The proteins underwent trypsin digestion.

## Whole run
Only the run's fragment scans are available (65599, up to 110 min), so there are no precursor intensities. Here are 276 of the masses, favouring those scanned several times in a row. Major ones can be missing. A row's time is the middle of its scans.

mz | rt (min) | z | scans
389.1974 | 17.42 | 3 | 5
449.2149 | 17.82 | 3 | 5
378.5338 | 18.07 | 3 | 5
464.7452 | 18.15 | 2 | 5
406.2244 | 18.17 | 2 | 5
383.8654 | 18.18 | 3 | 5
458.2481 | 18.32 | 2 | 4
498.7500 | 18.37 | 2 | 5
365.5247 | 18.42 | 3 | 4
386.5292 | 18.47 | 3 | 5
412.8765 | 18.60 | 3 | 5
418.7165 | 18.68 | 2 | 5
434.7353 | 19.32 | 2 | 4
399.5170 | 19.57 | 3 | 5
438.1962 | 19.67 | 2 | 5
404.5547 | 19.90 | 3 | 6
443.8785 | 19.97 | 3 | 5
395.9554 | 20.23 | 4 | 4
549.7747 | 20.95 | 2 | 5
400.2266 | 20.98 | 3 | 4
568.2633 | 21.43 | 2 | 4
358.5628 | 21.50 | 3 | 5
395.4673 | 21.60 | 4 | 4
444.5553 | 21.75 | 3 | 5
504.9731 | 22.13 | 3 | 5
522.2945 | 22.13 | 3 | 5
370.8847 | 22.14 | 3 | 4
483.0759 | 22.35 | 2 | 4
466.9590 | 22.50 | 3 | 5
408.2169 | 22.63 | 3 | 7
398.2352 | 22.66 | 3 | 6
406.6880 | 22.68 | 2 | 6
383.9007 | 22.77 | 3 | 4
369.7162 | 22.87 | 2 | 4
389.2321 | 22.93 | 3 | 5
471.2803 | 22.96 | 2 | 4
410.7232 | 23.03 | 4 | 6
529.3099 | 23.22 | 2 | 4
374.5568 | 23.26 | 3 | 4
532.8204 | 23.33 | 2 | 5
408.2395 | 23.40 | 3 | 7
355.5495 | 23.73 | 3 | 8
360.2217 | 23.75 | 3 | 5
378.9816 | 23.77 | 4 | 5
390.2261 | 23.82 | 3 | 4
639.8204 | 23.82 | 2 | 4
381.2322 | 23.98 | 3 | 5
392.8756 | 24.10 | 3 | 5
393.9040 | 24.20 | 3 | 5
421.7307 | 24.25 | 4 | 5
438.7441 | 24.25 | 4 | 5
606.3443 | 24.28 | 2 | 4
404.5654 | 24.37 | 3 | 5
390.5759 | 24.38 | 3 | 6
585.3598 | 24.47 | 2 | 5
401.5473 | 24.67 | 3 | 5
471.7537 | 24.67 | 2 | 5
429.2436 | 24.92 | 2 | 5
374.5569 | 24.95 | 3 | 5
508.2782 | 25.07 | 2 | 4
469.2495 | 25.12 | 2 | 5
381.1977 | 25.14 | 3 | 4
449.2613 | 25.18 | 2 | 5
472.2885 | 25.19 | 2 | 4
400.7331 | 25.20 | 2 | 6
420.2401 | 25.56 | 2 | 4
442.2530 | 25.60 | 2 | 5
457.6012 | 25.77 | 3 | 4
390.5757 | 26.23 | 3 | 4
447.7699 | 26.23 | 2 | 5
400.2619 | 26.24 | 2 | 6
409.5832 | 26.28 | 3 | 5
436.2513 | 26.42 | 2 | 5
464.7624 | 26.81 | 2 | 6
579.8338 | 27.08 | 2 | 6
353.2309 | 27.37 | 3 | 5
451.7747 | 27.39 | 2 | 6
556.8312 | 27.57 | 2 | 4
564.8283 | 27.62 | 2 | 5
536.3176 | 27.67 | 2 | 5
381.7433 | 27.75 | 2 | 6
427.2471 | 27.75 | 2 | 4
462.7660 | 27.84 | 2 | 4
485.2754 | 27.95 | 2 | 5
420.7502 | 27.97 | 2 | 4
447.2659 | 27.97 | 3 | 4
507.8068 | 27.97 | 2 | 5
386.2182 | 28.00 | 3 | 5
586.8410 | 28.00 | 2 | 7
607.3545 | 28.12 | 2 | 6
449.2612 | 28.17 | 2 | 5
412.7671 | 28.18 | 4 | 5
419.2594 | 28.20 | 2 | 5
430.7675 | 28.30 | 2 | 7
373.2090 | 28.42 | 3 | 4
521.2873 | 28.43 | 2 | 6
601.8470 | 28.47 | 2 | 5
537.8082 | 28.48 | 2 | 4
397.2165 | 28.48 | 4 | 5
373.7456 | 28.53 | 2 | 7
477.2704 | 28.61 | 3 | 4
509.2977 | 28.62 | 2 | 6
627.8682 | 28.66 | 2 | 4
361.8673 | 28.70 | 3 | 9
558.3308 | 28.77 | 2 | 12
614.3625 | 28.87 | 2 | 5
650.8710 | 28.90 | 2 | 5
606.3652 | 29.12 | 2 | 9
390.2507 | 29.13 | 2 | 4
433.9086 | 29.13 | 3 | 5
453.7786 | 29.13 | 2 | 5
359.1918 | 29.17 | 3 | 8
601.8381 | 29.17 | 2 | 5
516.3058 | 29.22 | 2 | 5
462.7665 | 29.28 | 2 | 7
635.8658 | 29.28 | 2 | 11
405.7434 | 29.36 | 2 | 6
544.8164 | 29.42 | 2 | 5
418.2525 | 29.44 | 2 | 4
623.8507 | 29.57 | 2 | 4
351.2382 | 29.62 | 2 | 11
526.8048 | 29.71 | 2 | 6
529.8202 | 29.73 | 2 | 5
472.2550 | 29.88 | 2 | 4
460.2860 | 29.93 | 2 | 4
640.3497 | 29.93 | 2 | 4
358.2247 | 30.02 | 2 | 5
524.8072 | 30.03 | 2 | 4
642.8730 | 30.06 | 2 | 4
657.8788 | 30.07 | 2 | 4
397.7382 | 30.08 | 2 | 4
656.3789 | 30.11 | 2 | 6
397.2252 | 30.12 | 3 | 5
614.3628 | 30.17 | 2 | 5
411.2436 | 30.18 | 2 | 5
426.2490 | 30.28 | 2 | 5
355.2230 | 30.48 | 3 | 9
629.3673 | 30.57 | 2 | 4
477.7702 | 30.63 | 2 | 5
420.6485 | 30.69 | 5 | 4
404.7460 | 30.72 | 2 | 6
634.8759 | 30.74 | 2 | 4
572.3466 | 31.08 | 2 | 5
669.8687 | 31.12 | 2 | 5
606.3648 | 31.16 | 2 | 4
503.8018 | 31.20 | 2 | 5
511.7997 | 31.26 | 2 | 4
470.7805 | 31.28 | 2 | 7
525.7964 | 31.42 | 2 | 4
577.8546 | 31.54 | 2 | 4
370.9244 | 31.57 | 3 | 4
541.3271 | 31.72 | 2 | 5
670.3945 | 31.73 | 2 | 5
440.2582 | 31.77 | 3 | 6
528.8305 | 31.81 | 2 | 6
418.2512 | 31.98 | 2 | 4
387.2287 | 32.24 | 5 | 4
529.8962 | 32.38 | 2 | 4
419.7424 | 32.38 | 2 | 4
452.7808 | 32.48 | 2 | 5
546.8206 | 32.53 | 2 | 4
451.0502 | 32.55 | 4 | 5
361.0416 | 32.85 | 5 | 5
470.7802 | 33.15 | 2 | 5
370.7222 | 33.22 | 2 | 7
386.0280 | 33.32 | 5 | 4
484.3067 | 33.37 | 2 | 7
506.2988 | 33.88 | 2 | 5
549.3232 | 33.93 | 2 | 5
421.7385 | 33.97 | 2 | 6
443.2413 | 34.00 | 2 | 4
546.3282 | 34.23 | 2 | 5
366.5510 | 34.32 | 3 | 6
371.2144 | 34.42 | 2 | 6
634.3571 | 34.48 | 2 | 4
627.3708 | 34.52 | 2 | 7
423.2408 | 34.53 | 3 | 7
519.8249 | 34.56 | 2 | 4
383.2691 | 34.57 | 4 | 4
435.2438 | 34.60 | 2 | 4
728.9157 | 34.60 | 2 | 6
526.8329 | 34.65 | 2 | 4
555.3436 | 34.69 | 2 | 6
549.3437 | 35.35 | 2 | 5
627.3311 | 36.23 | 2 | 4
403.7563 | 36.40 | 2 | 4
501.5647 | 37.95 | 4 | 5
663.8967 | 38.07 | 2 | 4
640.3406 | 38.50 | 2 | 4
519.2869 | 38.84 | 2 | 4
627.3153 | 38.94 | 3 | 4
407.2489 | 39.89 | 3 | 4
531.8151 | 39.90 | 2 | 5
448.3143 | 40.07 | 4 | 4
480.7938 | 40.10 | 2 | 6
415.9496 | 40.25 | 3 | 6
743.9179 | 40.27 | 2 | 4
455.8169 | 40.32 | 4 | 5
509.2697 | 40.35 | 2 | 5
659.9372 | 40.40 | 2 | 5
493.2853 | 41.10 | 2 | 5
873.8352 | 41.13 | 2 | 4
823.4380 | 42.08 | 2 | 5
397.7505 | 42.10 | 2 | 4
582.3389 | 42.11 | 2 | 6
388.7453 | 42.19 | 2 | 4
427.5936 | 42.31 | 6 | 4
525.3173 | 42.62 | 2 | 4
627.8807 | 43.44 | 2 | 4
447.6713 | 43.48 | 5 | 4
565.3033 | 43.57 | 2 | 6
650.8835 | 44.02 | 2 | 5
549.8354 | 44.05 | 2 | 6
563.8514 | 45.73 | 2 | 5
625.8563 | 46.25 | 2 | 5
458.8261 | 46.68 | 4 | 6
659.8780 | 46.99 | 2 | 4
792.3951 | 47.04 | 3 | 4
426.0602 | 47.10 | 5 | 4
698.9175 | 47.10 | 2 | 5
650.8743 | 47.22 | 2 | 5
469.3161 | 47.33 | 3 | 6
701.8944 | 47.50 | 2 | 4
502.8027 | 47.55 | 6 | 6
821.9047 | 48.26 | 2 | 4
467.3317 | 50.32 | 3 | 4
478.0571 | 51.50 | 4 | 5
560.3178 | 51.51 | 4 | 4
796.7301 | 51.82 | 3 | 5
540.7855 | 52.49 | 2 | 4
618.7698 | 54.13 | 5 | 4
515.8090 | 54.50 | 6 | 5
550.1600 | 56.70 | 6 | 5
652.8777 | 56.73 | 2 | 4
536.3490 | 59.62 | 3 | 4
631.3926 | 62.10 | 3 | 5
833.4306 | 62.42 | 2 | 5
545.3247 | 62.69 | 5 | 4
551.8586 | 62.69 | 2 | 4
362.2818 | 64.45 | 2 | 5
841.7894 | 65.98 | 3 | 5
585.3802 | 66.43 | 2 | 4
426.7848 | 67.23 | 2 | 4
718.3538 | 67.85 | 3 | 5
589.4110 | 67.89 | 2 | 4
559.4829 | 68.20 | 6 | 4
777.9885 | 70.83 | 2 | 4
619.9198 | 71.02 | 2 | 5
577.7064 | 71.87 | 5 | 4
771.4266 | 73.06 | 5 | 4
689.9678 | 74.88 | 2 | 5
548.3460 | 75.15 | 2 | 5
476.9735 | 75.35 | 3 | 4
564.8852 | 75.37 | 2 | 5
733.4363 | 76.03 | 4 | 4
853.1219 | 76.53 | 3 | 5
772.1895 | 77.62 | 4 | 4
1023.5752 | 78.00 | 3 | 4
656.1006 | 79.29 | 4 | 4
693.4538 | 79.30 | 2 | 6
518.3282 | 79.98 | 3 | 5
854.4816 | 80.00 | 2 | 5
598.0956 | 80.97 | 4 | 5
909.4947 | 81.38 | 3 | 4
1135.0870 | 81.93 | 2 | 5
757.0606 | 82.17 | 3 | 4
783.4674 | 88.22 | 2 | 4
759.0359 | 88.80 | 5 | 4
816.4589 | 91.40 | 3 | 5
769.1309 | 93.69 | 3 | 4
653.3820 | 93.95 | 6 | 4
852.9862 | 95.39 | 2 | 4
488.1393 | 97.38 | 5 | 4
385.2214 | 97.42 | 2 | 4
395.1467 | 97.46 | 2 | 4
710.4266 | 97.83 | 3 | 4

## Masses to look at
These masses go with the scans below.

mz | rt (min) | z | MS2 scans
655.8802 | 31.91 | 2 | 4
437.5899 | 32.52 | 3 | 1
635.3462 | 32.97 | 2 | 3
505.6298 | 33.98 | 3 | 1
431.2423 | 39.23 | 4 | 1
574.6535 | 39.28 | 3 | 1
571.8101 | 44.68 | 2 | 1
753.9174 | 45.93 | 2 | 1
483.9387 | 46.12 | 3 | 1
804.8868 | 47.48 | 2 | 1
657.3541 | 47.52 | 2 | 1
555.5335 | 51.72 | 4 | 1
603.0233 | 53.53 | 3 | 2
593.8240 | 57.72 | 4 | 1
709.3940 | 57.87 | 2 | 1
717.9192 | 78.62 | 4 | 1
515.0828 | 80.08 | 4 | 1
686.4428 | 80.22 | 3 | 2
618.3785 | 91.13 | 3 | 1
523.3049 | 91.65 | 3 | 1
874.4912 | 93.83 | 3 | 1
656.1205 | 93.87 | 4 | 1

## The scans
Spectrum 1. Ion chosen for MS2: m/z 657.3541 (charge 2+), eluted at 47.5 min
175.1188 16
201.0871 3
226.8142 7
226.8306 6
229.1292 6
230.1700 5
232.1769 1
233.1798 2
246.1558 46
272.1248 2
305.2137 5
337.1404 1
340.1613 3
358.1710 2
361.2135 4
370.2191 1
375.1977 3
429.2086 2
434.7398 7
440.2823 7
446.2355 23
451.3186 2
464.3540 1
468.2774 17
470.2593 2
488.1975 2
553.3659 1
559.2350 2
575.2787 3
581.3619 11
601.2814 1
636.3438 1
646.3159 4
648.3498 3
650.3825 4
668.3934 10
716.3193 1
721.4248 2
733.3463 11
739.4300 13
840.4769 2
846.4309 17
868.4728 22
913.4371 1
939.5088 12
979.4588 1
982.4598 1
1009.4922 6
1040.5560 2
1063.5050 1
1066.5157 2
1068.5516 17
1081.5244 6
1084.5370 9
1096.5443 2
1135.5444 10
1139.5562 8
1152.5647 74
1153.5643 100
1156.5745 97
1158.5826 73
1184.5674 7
Potential peptides:
- [TMTpro]-YLSAEAEAR (99%)
Ion assignments: 246.16 -> y(2); 446.24 -> y(4); 868.47 -> b(5); 846.43 -> y(8); 468.28 -> b(1); 1068.55 -> b(7); 175.12 -> y(1); 739.43 -> b(4); 939.51 -> b(6); 733.35 -> y(7); 581.36 -> b(2); 668.39 -> b(3); 440.28 -> a(1); 229.13 -> y(2)-NH3; 305.21 -> whole tag; 650.38 -> b(3)-H2O; 646.32 -> y(6); 648.35 -> parent-H2O(2+); 575.28 -> y(5); 375.20 -> y(3); 429.21 -> y(4)-NH3; 1040.56 -> a(7); 358.17 -> y(3)-NH3; 840.48 -> a(5); 721.42 -> b(4)-H2O; 272.12 -> int. AEA; 553.37 -> a(2); 716.32 -> y(7)-NH3

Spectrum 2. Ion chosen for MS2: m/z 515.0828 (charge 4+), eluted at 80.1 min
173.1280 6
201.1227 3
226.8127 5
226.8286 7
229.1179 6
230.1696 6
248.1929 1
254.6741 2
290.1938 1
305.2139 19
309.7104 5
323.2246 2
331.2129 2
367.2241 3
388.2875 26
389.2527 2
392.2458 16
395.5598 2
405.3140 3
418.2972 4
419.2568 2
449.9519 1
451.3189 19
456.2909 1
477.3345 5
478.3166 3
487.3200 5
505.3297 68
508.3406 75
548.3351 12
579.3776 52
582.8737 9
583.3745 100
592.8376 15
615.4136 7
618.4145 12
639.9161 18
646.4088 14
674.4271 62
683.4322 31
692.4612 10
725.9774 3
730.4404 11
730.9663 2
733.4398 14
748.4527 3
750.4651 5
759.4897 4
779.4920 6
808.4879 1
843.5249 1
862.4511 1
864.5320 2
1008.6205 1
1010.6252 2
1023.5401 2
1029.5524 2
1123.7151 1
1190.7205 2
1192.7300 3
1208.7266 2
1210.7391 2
Potential peptides:
- [TMTpro]-SIIDK[TMTpro]LSLAGK[TMTpro] (99%)
Ion assignments: 583.37 -> b(5)(2+); 508.34 -> y(2); 505.33 -> b(2); 674.43 -> b(7)-H2O(2+); 579.38 -> y(3); 683.43 -> b(7)(2+); 451.32 -> y(1); 305.21 -> whole tag; 639.92 -> b(6)(2+); 392.25 -> b(1); 733.44 -> b(4); 548.34 -> int. DK[TMTpro]; 618.41 -> b(3); 692.46 -> y(4); 173.13 -> int. LS-CO; 779.49 -> y(5); 229.12 -> int. ID; 487.32 -> b(2)-H2O; 477.33 -> a(2); 201.12 -> int. LS; 748.45 -> int. DK[TMTpro]LS; 730.97 -> b(8)-H2O(2+); 254.67 -> y(2)(2+); 290.19 -> y(3)(2+)

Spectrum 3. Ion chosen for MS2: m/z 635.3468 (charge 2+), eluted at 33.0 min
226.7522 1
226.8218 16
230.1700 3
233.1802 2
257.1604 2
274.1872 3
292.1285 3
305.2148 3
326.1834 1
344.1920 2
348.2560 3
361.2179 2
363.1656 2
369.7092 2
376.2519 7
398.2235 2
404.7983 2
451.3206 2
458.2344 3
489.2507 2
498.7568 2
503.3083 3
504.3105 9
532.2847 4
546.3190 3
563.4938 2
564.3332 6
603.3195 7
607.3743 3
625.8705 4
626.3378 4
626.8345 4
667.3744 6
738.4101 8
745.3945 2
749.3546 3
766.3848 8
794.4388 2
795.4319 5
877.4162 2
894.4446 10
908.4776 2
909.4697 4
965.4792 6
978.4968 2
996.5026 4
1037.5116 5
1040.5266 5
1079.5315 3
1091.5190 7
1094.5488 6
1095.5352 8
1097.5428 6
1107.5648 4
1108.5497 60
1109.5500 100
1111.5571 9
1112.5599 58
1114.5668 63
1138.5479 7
Potential peptides:
- [TMTpro]-AQYAGNSVR (99%)
Ion assignments: 894.44 -> y(8); 504.31 -> b(2); 738.41 -> b(4); 766.38 -> y(7); 603.32 -> y(6); 376.25 -> b(1); 667.37 -> b(3); 795.43 -> b(5); 626.83 -> parent-NH3(2+); 909.47 -> b(6); 626.34 -> parent-H2O(2+); 532.28 -> y(5); 996.50 -> b(7); 458.23 -> y(4)-NH3; 274.19 -> y(2); 305.21 -> whole tag; 348.26 -> a(1); 749.35 -> y(7)-NH3; 877.42 -> y(8)-NH3; 257.16 -> y(2)-NH3; 344.19 -> y(3)-NH3; 361.22 -> y(3); 978.50 -> b(7)-H2O

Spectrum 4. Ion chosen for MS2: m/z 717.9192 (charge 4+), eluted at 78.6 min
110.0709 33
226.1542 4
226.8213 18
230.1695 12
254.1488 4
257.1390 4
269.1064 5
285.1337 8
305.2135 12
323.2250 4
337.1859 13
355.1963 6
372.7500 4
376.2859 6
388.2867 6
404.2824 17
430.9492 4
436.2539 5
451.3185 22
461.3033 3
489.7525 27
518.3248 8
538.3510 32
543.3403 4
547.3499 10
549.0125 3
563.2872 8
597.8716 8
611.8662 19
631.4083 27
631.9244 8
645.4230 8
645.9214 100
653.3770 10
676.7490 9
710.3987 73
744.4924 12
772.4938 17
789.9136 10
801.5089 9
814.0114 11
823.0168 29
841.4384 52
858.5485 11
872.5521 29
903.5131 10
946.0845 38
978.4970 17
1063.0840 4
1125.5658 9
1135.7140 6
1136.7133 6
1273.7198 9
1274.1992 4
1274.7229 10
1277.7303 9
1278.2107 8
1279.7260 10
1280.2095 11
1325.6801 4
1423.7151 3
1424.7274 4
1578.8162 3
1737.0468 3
Potential peptides:
- [TMTpro]-VGGLLGGK[TMTpro]PGVTVFHMGDSK[TMTpro] (99%)
Ion assignments: 645.92 -> b(8)(2+); 710.40 -> y(4); 841.44 -> y(5); 946.08 -> b(14)(2+); 110.07 -> immonium H; 538.35 -> y(2); 872.55 -> b(13)(2+); 823.02 -> b(12)(2+); 631.41 -> b(4); 489.75 -> y(6)(2+); 451.32 -> y(1); 772.49 -> b(11)(2+); 978.50 -> y(6); 404.28 -> b(1); 744.49 -> b(5); 305.21 -> whole tag; 814.01 -> b(12)-H2O(2+); 789.91 -> y(12)(2+); 653.38 -> y(3); 547.35 -> int. GGK[TMTpro]; 1125.57 -> y(7); 676.75 -> b(15)(3+); 801.51 -> b(6); 563.29 -> y(7)(2+); 285.13 -> int. FH; 518.32 -> b(3); 355.20 -> int. PGVT; 376.29 -> a(1); 269.11 -> int. HM; 254.15 -> int. PGV; 257.14 -> int. FH-CO; 1063.08 -> y(15)(2+); 1325.68 -> y(9); 1578.82 -> y(12); 461.30 -> b(2)

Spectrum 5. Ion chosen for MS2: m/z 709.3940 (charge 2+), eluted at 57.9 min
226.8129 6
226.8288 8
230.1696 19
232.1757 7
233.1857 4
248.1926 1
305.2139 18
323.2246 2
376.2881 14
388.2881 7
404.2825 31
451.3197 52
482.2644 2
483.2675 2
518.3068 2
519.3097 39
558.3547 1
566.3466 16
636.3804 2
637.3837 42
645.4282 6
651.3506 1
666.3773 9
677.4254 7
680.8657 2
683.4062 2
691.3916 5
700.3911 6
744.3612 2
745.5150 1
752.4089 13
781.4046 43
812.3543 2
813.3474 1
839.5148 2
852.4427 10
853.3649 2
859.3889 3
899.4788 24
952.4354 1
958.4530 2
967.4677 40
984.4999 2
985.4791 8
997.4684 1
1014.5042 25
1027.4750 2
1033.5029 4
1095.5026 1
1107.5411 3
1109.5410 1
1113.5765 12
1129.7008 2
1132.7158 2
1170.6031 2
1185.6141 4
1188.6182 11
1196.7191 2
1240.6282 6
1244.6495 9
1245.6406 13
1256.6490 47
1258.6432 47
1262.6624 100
Potential peptides:
- [TMTpro]-VDFDADK[TMTpro] (99%)
Ion assignments: 451.32 -> y(1); 781.40 -> b(4); 637.38 -> y(3); 967.47 -> b(6); 519.31 -> b(2); 404.28 -> b(1); 1014.50 -> y(6); 899.48 -> y(5); 305.21 -> whole tag; 566.35 -> y(2); 376.29 -> a(1); 752.41 -> y(4); 852.44 -> b(5); 666.38 -> b(3); 700.39 -> parent-H2O(2+)

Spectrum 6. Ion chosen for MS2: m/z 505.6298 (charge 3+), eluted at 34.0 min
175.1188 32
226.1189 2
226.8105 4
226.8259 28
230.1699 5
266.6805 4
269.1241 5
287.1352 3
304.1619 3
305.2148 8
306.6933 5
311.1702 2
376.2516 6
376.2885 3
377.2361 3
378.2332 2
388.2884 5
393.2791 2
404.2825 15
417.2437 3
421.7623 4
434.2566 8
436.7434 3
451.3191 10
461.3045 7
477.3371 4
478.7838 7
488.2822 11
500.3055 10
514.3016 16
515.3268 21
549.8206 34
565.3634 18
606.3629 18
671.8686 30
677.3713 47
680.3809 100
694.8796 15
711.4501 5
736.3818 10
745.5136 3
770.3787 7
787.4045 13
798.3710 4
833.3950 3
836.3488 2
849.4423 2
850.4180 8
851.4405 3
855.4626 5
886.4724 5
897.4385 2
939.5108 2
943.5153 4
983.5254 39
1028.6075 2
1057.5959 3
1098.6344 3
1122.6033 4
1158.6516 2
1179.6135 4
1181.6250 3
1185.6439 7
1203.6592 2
Potential peptides:
- [TMTpro]-ARPVNNAALER (99%)
Ion assignments: 983.53 -> y(9); 549.82 -> b(8)(2+); 175.12 -> y(1); 515.33 -> b(2)-NH3; 606.36 -> b(9)(2+); 514.30 -> b(7)(2+); 787.40 -> y(7); 488.28 -> y(4); 305.21 -> whole tag; 478.78 -> b(6)(2+); 770.38 -> y(7)-NH3; 376.25 -> b(1); 711.45 -> b(4)-NH3; 306.69 -> b(3)-NH3(2+); 886.47 -> y(8); 1122.60 -> y(10)-NH3; 421.76 -> b(5)(2+); 266.68 -> b(2)(2+); 417.24 -> y(3); 1098.63 -> b(8); 304.16 -> y(2); 287.14 -> y(2)-NH3; 311.17 -> int. PVN

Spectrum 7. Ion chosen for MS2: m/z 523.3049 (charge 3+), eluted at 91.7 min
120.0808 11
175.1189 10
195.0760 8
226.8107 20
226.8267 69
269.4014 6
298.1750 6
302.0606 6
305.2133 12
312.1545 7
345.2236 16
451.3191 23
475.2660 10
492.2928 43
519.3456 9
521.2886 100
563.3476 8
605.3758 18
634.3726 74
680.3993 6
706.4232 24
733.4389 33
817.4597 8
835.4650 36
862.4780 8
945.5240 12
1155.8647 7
Potential peptides:
- [TMTpro]-TDIVETLFGIR (99%)
Ion assignments: 521.29 -> b(2); 634.37 -> b(3); 492.29 -> y(4); 835.47 -> y(7); 733.44 -> b(4); 706.42 -> y(6); 605.38 -> y(5); 345.22 -> y(3); 945.52 -> b(6)-H2O; 305.21 -> whole tag; 120.08 -> immonium F; 175.12 -> y(1); 475.27 -> y(4)-NH3; 862.48 -> b(5); 817.46 -> y(7)-H2O

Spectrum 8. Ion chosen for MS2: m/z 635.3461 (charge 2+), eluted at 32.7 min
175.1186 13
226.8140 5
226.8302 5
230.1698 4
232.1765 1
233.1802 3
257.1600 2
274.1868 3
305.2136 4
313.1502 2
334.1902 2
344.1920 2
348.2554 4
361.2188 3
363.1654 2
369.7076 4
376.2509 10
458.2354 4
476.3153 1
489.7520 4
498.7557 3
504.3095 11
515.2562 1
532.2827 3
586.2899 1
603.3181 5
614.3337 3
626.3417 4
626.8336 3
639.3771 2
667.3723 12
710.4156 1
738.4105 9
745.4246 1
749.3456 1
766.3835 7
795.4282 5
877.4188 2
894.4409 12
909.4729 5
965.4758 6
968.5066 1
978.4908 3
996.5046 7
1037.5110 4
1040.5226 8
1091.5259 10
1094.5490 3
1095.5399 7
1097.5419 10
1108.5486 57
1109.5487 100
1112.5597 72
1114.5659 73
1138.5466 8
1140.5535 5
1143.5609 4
The same precursor as scan 3 and at about the same time. Recurring here: that scan's b(6), b(7), y(2), y(3), y(5), y(6), y(7) and y(8).
Potential peptides:
- [TMTpro]-AQYAGNSVR (99%)
Ion assignments: 175.12 -> y(1); 667.37 -> b(3); 894.44 -> y(8); 504.31 -> b(2); 376.25 -> b(1); 738.41 -> b(4); 766.38 -> y(7); 996.50 -> b(7); 795.43 -> b(5); 603.32 -> y(6); 909.47 -> b(6); 626.34 -> parent-H2O(2+); 348.26 -> a(1); 305.21 -> whole tag; 458.24 -> y(4)-NH3; 626.83 -> parent-NH3(2+); 274.19 -> y(2); 532.28 -> y(5); 361.22 -> y(3); 978.49 -> b(7)-H2O; 639.38 -> a(3); 877.42 -> y(8)-NH3; 344.19 -> y(3)-NH3; 363.17 -> int. QYA; 257.16 -> y(2)-NH3; 710.42 -> a(4); 515.26 -> y(5)-NH3; 586.29 -> y(6)-NH3; 476.32 -> a(2); 968.51 -> a(7)

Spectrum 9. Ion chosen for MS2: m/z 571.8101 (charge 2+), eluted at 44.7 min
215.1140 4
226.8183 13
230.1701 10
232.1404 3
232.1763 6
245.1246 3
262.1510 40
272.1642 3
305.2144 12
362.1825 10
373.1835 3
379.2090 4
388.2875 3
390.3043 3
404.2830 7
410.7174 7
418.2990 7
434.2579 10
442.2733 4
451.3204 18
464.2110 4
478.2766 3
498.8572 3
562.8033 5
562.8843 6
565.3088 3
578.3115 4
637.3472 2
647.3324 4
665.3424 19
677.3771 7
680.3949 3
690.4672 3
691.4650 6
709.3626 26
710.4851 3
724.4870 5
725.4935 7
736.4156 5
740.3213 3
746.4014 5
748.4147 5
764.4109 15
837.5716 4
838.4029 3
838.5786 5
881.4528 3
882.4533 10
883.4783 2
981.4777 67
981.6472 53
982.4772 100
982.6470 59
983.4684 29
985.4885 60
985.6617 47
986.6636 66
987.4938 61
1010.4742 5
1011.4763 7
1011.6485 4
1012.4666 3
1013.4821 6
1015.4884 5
Potential peptides:
- [TMTpro]-EGSSVFGR (90%)
Ion assignments: 709.36 -> y(7); 665.34 -> b(4); 764.41 -> b(5); 305.21 -> whole tag; 434.26 -> b(1); 362.18 -> y(3)-NH3; 746.40 -> b(5)-H2O; 562.80 -> parent-H2O(2+); 736.42 -> a(5); 647.33 -> b(4)-H2O; 379.21 -> y(3); 215.11 -> y(2)-NH3; 578.31 -> b(3); 565.31 -> y(5); 478.28 -> y(4); 232.14 -> y(2); 637.35 -> a(4)

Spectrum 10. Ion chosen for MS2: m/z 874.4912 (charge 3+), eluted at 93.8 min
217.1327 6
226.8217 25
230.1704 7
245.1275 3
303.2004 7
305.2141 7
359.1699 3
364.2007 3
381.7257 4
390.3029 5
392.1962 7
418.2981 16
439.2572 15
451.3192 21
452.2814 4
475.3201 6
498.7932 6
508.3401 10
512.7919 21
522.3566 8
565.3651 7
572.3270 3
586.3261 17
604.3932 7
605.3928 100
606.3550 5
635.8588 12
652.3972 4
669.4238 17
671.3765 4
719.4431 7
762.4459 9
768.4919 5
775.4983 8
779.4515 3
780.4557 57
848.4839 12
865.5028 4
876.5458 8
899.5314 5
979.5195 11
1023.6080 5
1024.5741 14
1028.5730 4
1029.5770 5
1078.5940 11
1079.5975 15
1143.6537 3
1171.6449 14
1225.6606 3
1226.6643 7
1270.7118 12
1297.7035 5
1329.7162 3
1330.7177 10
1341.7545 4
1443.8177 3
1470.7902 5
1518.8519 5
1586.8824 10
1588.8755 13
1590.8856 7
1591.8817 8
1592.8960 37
Potential peptides:
- [TMTpro]-FLSQPFFVAEQFTGLPGK[TMTpro] (99%)
Ion assignments: 605.39 -> y(3); 780.46 -> b(4); 451.32 -> y(1); 1024.57 -> b(6); 1171.64 -> b(7); 1270.71 -> b(8); 508.34 -> y(2); 762.45 -> b(4)-H2O; 876.55 -> y(6); 775.50 -> y(5); 303.20 -> y(3)(2+); 392.20 -> int. PFF; 305.21 -> whole tag; 565.37 -> b(2); 217.13 -> int. PF-CO; 1023.61 -> y(7); 1470.79 -> b(10); 652.40 -> b(3); 452.28 -> b(1); 1341.75 -> b(9); 245.13 -> int. PF; 1143.65 -> a(7)

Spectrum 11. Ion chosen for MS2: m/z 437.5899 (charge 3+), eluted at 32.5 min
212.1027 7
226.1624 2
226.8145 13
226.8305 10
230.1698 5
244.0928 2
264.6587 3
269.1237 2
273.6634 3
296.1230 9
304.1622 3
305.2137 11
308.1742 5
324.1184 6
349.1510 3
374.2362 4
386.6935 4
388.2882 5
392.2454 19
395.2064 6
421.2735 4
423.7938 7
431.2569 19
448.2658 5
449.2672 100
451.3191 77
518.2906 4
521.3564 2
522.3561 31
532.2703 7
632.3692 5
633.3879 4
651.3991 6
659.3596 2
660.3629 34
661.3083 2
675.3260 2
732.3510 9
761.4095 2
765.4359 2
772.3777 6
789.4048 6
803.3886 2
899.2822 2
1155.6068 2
Potential peptides:
- [TMTpro]-SGPNEAK[TMTpro] (99%)
Ion assignments: 449.27 -> b(2); 451.32 -> y(1); 660.36 -> b(4); 522.36 -> y(2); 431.26 -> b(2)-H2O; 392.25 -> b(1); 305.21 -> whole tag; 212.10 -> int. PN; 651.40 -> y(3); 772.38 -> b(5)-NH3; 789.40 -> b(5); 632.37 -> a(4); 633.39 -> y(3)-H2O; 421.27 -> a(2); 269.12 -> int. GPN; 226.16 -> y(1)(2+); 244.09 -> int. NE; 765.44 -> y(4); 761.41 -> a(5)

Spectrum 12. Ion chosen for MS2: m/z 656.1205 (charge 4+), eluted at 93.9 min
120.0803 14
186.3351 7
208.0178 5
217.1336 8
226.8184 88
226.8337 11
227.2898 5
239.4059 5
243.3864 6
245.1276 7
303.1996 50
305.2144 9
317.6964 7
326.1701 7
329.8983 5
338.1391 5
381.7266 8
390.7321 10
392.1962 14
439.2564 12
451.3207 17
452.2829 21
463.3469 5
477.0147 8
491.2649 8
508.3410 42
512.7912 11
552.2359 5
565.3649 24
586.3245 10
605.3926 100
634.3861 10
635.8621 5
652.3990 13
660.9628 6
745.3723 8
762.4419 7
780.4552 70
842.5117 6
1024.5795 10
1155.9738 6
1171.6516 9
The same neutral mass as scan 10, in a different charge state and at about the same time. Shared peaks include scan 10's b(3), b(4), b(6), b(7), y(1), y(2), y(3) and y(3)(2+).
Potential peptides:
- [TMTpro]-FLSQPFFVAEQFTGLPGK[TMTpro] (99%)
Ion assignments: 605.39 -> y(3); 780.46 -> b(4); 303.20 -> y(3)(2+); 508.34 -> y(2); 565.36 -> b(2); 452.28 -> b(1); 451.32 -> y(1); 120.08 -> immonium F; 392.20 -> int. PFF; 652.40 -> b(3); 634.39 -> b(3)-H2O; 1024.58 -> b(6); 1171.65 -> b(7); 305.21 -> whole tag; 217.13 -> int. PF-CO; 491.26 -> int. PFFV; 762.44 -> b(4)-H2O; 245.13 -> int. PF

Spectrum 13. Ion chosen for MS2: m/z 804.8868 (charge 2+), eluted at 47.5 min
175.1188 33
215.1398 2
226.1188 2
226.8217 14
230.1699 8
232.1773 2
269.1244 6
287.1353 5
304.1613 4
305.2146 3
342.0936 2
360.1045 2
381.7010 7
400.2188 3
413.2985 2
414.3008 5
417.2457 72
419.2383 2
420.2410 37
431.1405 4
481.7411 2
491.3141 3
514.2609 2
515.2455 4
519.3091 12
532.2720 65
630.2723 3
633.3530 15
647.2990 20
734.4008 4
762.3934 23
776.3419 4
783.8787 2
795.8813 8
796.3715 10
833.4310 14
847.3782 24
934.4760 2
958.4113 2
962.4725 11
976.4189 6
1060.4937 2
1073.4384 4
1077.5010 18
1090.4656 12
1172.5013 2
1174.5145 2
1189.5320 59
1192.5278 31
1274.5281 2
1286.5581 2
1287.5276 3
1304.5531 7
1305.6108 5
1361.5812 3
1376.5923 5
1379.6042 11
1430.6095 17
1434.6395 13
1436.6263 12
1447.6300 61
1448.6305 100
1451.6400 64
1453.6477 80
Potential peptides:
- [TMTpro]-DVNEAEDDLER (99%)
Ion assignments: 417.25 -> y(3); 532.27 -> y(4); 1189.53 -> y(10); 420.24 -> b(1); 175.12 -> y(1); 1192.53 -> b(8); 847.38 -> y(7); 762.39 -> b(4); 647.30 -> y(5); 1077.50 -> b(7); 633.35 -> b(3); 833.43 -> b(5); 519.31 -> b(2); 1090.47 -> y(9); 962.47 -> b(6); 796.37 -> parent-NH3(2+); 795.88 -> parent-H2O(2+); 976.42 -> y(8); 1305.61 -> b(9); 287.14 -> y(2)-NH3; 734.40 -> a(4); 776.34 -> y(6); 304.16 -> y(2); 431.14 -> int. AEDD; 1073.44 -> y(9)-NH3; 515.25 -> y(4)-NH3; 305.21 -> whole tag; 400.22 -> y(3)-NH3; 630.27 -> y(5)-NH3; 491.31 -> a(2); 1174.51 -> b(8)-H2O; 1172.50 -> y(10)-NH3; 342.09 -> int. EDD-H2O; 360.10 -> int. EDD; 934.48 -> a(6); 514.26 -> y(4)-H2O; 958.41 -> y(8)-H2O

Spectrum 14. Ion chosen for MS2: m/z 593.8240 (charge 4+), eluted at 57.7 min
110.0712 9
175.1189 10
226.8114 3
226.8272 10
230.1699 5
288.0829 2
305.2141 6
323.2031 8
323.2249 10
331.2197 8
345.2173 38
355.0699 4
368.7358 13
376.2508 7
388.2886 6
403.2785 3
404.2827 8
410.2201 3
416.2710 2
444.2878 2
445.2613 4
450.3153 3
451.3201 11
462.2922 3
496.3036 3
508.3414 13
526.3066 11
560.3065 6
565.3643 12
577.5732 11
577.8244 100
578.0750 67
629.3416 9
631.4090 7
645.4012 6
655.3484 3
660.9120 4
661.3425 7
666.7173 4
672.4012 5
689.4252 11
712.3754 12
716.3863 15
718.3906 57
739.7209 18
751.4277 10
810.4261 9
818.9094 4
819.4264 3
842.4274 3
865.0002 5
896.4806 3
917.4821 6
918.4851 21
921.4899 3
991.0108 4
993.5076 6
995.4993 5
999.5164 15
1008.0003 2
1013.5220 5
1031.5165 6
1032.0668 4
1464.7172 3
Potential peptides:
- [TMTpro]-RLDM[Oxidation]LNEELSDK[TMTpro]ER (90%)
Ion assignments: 577.82 -> parent-CH4SO(4+); 578.08 -> parent-CH4SO(4+) isotope; 345.22 -> b(3)(2+); 368.74 -> y(3)(2+); 712.38 -> y(9)(2+); 689.43 -> b(3); 526.31 -> y(6)(2+); 175.12 -> y(1); 810.43 -> y(11)-CH4SO(2+); 661.34 -> b(8)(2+); 305.21 -> whole tag; 672.40 -> b(3)-NH3; 818.91 -> b(11)(2+); 410.22 -> b(4)-NH3(2+); 655.35 -> y(8)(2+); 819.43 -> b(4)-NH3; 842.43 -> y(11)(2+); 921.49 -> y(5)-NH3

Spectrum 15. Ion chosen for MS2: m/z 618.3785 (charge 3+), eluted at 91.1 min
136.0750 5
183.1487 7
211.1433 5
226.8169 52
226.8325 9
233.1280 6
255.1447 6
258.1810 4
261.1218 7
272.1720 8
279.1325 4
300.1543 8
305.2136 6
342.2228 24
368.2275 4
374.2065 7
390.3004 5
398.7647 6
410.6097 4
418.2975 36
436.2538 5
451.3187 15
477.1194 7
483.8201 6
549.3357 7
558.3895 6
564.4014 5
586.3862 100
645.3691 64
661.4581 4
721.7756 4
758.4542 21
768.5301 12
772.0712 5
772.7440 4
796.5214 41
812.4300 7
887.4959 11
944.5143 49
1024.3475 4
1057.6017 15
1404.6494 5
Potential peptides:
- [TMTpro]-LPAPLIGELPYLPR (99%)
Ion assignments: 586.39 -> b(3); 645.37 -> y(5); 944.51 -> y(8); 796.52 -> b(5); 418.30 -> b(1); 758.45 -> y(6); 1057.60 -> y(9); 768.53 -> a(5); 887.50 -> y(7); 272.17 -> y(2); 300.15 -> int. IGE; 261.12 -> int. PY; 374.21 -> int. LPY; 549.34 -> int. PAPLIG; 183.15 -> int. PL-CO; 255.14 -> y(2)-NH3; 233.13 -> int. PY-CO; 305.21 -> whole tag; 558.39 -> a(3); 136.08 -> immonium Y; 390.30 -> a(1); 211.14 -> int. PL; 368.23 -> y(3)-NH3

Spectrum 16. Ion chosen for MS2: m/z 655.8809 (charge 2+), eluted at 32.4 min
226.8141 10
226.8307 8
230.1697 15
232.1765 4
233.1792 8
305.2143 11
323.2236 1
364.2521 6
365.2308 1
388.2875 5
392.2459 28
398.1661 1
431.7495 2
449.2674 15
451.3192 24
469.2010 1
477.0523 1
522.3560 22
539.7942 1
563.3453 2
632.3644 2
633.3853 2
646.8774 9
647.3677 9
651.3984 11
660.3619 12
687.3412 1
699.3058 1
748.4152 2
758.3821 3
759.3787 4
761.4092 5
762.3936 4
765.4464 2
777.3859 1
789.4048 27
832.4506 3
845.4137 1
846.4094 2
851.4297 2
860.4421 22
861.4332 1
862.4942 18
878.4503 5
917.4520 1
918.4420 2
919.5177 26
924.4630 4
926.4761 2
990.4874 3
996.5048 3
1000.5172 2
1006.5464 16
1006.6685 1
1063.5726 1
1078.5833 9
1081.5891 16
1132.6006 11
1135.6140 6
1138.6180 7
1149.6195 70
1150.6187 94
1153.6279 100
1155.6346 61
The same neutral mass as scan 11, at another charge and at about the same time. The peaks in common include that scan's b(1), b(2), b(4), b(5), y(1), y(2), y(3) and y(4).
Potential peptides:
- [TMTpro]-SGPNEAK[TMTpro] (99%)
Ion assignments: 392.25 -> b(1); 789.40 -> b(5); 919.52 -> y(6); 451.32 -> y(1); 522.36 -> y(2); 860.44 -> b(6); 862.49 -> y(5); 449.27 -> b(2); 660.36 -> b(4); 651.40 -> y(3); 305.21 -> whole tag; 647.37 -> parent-NH3(2+); 646.88 -> parent-H2O(2+); 364.25 -> a(1); 761.41 -> a(5); 832.45 -> a(6); 633.39 -> y(3)-H2O; 431.75 -> y(5)(2+); 748.42 -> y(4)-NH3; 632.36 -> a(4); 765.45 -> y(4); 398.17 -> int. GPNE

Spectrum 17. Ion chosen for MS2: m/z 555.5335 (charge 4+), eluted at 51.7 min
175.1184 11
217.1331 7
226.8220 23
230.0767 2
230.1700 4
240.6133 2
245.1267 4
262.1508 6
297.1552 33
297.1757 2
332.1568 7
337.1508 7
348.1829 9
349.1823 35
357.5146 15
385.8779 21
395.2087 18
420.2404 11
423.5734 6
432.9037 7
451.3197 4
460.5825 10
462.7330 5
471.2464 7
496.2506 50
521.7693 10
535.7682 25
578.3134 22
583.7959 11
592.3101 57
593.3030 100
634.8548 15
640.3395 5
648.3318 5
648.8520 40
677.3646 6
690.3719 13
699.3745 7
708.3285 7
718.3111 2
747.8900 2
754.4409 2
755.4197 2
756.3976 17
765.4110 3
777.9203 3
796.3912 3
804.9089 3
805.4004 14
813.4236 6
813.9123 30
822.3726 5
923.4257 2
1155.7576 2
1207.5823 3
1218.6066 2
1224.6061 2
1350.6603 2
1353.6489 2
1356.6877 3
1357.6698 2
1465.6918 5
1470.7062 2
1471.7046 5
Potential peptides:
- [TMTpro]-DNNHRELLTNDPFSSR (99%)
Ion assignments: 593.30 -> y(5); 592.31 -> b(7)(2+); 496.25 -> y(4); 648.85 -> b(8)(2+); 349.18 -> y(3); 297.16 -> y(5)(2+); 813.91 -> b(11)(2+); 535.77 -> b(6)(2+); 395.21 -> b(7)(3+); 756.40 -> b(10)(2+); 357.51 -> b(6)(3+); 805.40 -> b(11)-NH3(2+); 690.37 -> b(9)-H2O(2+); 175.12 -> y(1); 420.24 -> b(1); 583.80 -> b(7)-NH3(2+); 471.25 -> b(5)(2+); 699.37 -> b(9)(2+); 332.16 -> y(3)-NH3; 432.90 -> b(8)(3+); 708.33 -> y(6); 262.15 -> y(2); 462.73 -> b(5)-NH3(2+); 640.34 -> b(8)-NH3(2+); 822.37 -> y(7); 648.33 -> b(3); 245.13 -> y(2)-NH3; 804.91 -> b(11)-H2O(2+); 230.08 -> int. ND; 747.89 -> b(10)-NH3(2+); 923.43 -> y(8)

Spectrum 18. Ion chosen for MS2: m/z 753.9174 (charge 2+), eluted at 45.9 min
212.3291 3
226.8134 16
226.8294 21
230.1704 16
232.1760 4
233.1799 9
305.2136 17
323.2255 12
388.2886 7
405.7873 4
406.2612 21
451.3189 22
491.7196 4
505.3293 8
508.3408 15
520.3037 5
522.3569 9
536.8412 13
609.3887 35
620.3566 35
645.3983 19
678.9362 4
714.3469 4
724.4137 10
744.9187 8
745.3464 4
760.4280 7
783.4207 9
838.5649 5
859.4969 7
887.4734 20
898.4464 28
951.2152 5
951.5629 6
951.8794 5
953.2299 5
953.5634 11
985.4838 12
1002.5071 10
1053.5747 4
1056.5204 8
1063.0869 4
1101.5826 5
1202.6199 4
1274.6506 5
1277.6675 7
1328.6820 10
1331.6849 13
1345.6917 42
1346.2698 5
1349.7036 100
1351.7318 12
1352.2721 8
Potential peptides:
- [TMTpro]-TVDYDSAK[TMTpro] (99%)
Ion assignments: 609.39 -> y(3); 620.36 -> b(3); 898.45 -> b(5); 451.32 -> y(1); 406.26 -> b(1); 887.47 -> y(5); 305.21 -> whole tag; 985.48 -> b(6); 1002.51 -> y(6); 724.41 -> y(4); 783.42 -> b(4); 522.36 -> y(2); 1056.52 -> b(7); 744.92 -> parent-H2O(2+); 505.33 -> b(2); 1101.58 -> y(7)

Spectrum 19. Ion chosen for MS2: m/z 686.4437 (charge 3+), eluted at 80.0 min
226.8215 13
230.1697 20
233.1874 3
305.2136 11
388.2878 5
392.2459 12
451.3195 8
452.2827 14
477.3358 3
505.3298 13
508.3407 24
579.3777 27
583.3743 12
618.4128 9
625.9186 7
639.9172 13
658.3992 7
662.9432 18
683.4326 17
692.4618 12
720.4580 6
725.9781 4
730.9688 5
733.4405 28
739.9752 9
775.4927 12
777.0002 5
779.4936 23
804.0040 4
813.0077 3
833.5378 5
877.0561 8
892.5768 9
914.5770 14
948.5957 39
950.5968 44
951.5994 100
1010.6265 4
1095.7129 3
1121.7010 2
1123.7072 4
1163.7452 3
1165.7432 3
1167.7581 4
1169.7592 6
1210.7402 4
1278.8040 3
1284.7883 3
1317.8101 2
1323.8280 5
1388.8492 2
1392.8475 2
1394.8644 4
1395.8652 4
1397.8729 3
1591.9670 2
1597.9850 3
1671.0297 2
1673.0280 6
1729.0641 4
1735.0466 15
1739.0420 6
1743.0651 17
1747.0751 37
The same neutral mass as scan 2, in a different charge state and at about the same time. The peaks in common include scan 2's b(5)(2+), b(6)(2+), b(7)(2+), y(1), y(2), y(3), y(4) and y(5).
Potential peptides:
- [TMTpro]-SIIDK[TMTpro]LSLAGK[TMTpro] (99%)
Ion assignments: 733.44 -> b(4); 579.38 -> y(3); 508.34 -> y(2); 779.49 -> y(5); 662.94 -> y(7)(2+); 683.43 -> b(7)(2+); 639.92 -> b(6)(2+); 505.33 -> b(2); 692.46 -> y(4); 775.49 -> b(9)(2+); 583.37 -> b(5)(2+); 392.25 -> b(1); 305.21 -> whole tag; 892.58 -> y(6); 618.41 -> b(3); 739.98 -> b(8)(2+); 451.32 -> y(1); 720.46 -> y(8)(2+); 777.00 -> y(9)(2+); 730.97 -> b(8)-H2O(2+); 833.54 -> y(10)(2+); 804.00 -> b(10)(2+); 477.34 -> a(2); 1165.74 -> b(5)

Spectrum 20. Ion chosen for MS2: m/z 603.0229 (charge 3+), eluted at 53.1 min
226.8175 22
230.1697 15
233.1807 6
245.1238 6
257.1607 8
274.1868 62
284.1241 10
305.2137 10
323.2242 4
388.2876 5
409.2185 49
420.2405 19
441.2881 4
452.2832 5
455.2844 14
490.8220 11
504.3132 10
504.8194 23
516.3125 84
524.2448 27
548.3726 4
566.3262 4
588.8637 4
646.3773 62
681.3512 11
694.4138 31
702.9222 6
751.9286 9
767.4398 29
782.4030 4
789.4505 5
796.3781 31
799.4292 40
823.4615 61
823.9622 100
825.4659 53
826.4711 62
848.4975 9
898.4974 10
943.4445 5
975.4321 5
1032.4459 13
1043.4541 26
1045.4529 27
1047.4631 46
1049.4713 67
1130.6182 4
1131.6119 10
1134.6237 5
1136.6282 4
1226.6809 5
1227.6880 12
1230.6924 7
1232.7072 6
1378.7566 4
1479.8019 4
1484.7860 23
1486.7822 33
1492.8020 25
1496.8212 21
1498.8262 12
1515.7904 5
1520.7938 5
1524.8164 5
Potential peptides:
- [TMTpro]-DGK[TMTpro]VPADIEVR (99%)
Ion assignments: 516.31 -> y(4); 274.19 -> y(2); 646.38 -> b(7)(2+); 799.43 -> y(7); 694.41 -> y(10)(2+); 767.44 -> b(9)(2+); 504.82 -> b(4)(2+); 420.24 -> b(1); 455.28 -> b(3)(2+); 305.21 -> whole tag; 898.50 -> y(8); 284.12 -> int. PAD; 257.16 -> y(2)-NH3; 702.92 -> b(8)(2+); 782.40 -> y(7)-NH3; 588.86 -> b(6)(2+)

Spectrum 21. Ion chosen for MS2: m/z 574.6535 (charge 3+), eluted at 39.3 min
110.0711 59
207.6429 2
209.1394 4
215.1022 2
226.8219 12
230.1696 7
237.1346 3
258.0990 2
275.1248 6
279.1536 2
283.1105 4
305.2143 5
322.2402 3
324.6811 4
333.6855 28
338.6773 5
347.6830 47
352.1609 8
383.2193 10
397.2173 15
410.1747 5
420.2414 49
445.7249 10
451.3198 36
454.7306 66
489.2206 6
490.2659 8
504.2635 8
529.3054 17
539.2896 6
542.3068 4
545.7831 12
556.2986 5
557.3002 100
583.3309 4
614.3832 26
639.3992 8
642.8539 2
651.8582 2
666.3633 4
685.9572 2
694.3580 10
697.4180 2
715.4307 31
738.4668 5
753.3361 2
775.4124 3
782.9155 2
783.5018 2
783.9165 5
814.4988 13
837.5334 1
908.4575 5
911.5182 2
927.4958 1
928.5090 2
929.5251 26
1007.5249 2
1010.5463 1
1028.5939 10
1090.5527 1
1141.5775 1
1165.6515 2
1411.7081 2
Potential peptides:
- [TMTpro]-DHHVDVTYK[TMTpro] (99%)
Ion assignments: 557.30 -> b(2); 454.73 -> b(5)(2+); 110.07 -> immonium H; 420.24 -> b(1); 347.68 -> b(3)(2+); 451.32 -> y(1); 715.43 -> y(3); 929.53 -> y(5); 614.38 -> y(2); 529.31 -> a(2); 397.22 -> b(4)(2+); 814.50 -> y(4); 545.78 -> b(7)-H2O(2+); 445.72 -> b(5)-H2O(2+); 694.36 -> b(3); 1028.59 -> y(6); 352.16 -> int. HVD; 504.26 -> b(6)(2+); 489.22 -> int. HHVD; 275.12 -> int. HH; 539.29 -> b(2)-H2O; 338.68 -> b(3)-H2O(2+); 305.21 -> whole tag; 908.46 -> b(5); 209.14 -> int. HV-CO; 666.36 -> a(3); 583.33 -> y(7)(2+); 775.41 -> b(4)-H2O; 237.13 -> int. HV; 651.86 -> y(8)(2+); 697.42 -> y(3)-H2O; 1007.52 -> b(6); 1165.65 -> y(7); 279.15 -> b(2)(2+); 215.10 -> int. VD; 911.52 -> y(5)-H2O; 642.85 -> y(8)-H2O(2+); 1090.55 -> b(7)-H2O

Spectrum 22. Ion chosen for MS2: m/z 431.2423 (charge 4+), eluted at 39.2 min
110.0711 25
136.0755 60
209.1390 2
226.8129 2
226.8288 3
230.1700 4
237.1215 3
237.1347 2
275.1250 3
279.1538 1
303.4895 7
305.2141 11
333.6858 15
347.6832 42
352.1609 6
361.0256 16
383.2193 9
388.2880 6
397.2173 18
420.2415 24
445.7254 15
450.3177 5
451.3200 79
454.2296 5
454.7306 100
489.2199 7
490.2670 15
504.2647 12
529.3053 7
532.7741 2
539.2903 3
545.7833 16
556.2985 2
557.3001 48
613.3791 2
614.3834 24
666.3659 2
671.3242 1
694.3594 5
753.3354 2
Same neutral mass as scan 21, at another charge and at about the same time. Shared peaks include that scan's b(2)(2+), b(3), b(3)(2+), b(4)(2+), b(5)(2+), b(6)(2+), y(1) and y(2).
Potential peptides:
- [TMTpro]-DHHVDVTYK[TMTpro] (99%)
Ion assignments: 454.73 -> b(5)(2+); 451.32 -> y(1); 136.08 -> immonium Y; 557.30 -> b(2); 347.68 -> b(3)(2+); 110.07 -> immonium H; 420.24 -> b(1); 614.38 -> y(2); 397.22 -> b(4)(2+); 545.78 -> b(7)-H2O(2+); 445.73 -> b(5)-H2O(2+); 504.26 -> b(6)(2+); 305.21 -> whole tag; 489.22 -> int. HHVD; 303.49 -> b(5)(3+); 529.31 -> a(2); 352.16 -> int. HVD; 694.36 -> b(3); 539.29 -> b(2)-H2O; 275.13 -> int. HH; 209.14 -> int. HV-CO; 666.37 -> a(3); 237.13 -> int. HV; 279.15 -> b(2)(2+)

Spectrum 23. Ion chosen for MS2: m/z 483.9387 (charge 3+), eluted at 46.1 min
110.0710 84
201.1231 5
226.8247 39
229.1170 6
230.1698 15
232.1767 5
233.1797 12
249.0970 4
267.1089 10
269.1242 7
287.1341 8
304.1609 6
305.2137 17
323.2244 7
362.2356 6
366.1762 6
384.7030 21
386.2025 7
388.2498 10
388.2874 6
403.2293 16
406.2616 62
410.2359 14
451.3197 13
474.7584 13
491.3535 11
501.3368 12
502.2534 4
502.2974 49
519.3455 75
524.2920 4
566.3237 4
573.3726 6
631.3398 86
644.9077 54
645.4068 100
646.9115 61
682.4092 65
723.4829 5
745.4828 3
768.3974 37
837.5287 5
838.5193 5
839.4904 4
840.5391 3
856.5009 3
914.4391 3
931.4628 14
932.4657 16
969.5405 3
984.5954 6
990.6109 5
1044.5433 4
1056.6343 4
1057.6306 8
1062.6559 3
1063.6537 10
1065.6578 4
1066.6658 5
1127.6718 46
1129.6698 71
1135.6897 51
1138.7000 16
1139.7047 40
Potential peptides:
- [TMTpro]-TIYHEVVER (99%)
Ion assignments: 631.34 -> y(5); 110.07 -> immonium H; 519.35 -> b(2); 682.41 -> b(3); 406.26 -> b(1); 502.30 -> y(4); 768.40 -> y(6); 384.70 -> y(6)(2+); 305.21 -> whole tag; 403.23 -> y(3); 931.46 -> y(7); 410.24 -> b(4)(2+); 474.76 -> b(5)(2+); 501.34 -> b(2)-H2O; 491.35 -> a(2); 267.11 -> int. HE; 287.13 -> y(2)-NH3; 386.20 -> y(3)-NH3; 304.16 -> y(2); 229.12 -> int. EV; 366.18 -> int. HEV; 201.12 -> int. EV-CO; 1044.54 -> y(8); 524.29 -> b(6)(2+); 249.10 -> int. HE-H2O; 914.44 -> y(7)-NH3

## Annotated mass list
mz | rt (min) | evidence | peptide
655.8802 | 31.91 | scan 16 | [TMTpro]-SGPNEAK[TMTpro]
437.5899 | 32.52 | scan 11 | [TMTpro]-SGPNEAK[TMTpro]
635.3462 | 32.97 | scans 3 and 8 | [TMTpro]-AQYAGNSVR
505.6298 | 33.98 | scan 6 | [TMTpro]-ARPVNNAALER
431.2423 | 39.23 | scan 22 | [TMTpro]-DHHVDVTYK[TMTpro]
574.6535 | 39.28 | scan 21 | [TMTpro]-DHHVDVTYK[TMTpro]
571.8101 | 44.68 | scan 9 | [TMTpro]-EGSSVFGR
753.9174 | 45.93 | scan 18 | [TMTpro]-TVDYDSAK[TMTpro]
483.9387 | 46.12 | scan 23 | [TMTpro]-TIYHEVVER
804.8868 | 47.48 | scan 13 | [TMTpro]-DVNEAEDDLER
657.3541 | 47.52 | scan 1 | [TMTpro]-YLSAEAEAR
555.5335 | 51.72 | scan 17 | [TMTpro]-DNNHRELLTNDPFSSR
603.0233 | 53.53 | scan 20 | [TMTpro]-DGK[TMTpro]VPADIEVR
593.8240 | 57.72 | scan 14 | [TMTpro]-RLDM[Oxidation]LNEELSDK[TMTpro]ER
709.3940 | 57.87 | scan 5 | [TMTpro]-VDFDADK[TMTpro]
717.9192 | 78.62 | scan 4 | [TMTpro]-VGGLLGGK[TMTpro]PGVTVFHMGDSK[TMTpro]
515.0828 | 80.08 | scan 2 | [TMTpro]-SIIDK[TMTpro]LSLAGK[TMTpro]
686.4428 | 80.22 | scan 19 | [TMTpro]-SIIDK[TMTpro]LSLAGK[TMTpro]
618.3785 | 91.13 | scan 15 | [TMTpro]-LPAPLIGELPYLPR
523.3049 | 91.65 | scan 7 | [TMTpro]-TDIVETLFGIR
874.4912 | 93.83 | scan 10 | [TMTpro]-FLSQPFFVAEQFTGLPGK[TMTpro]
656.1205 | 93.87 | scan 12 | [TMTpro]-FLSQPFFVAEQFTGLPGK[TMTpro]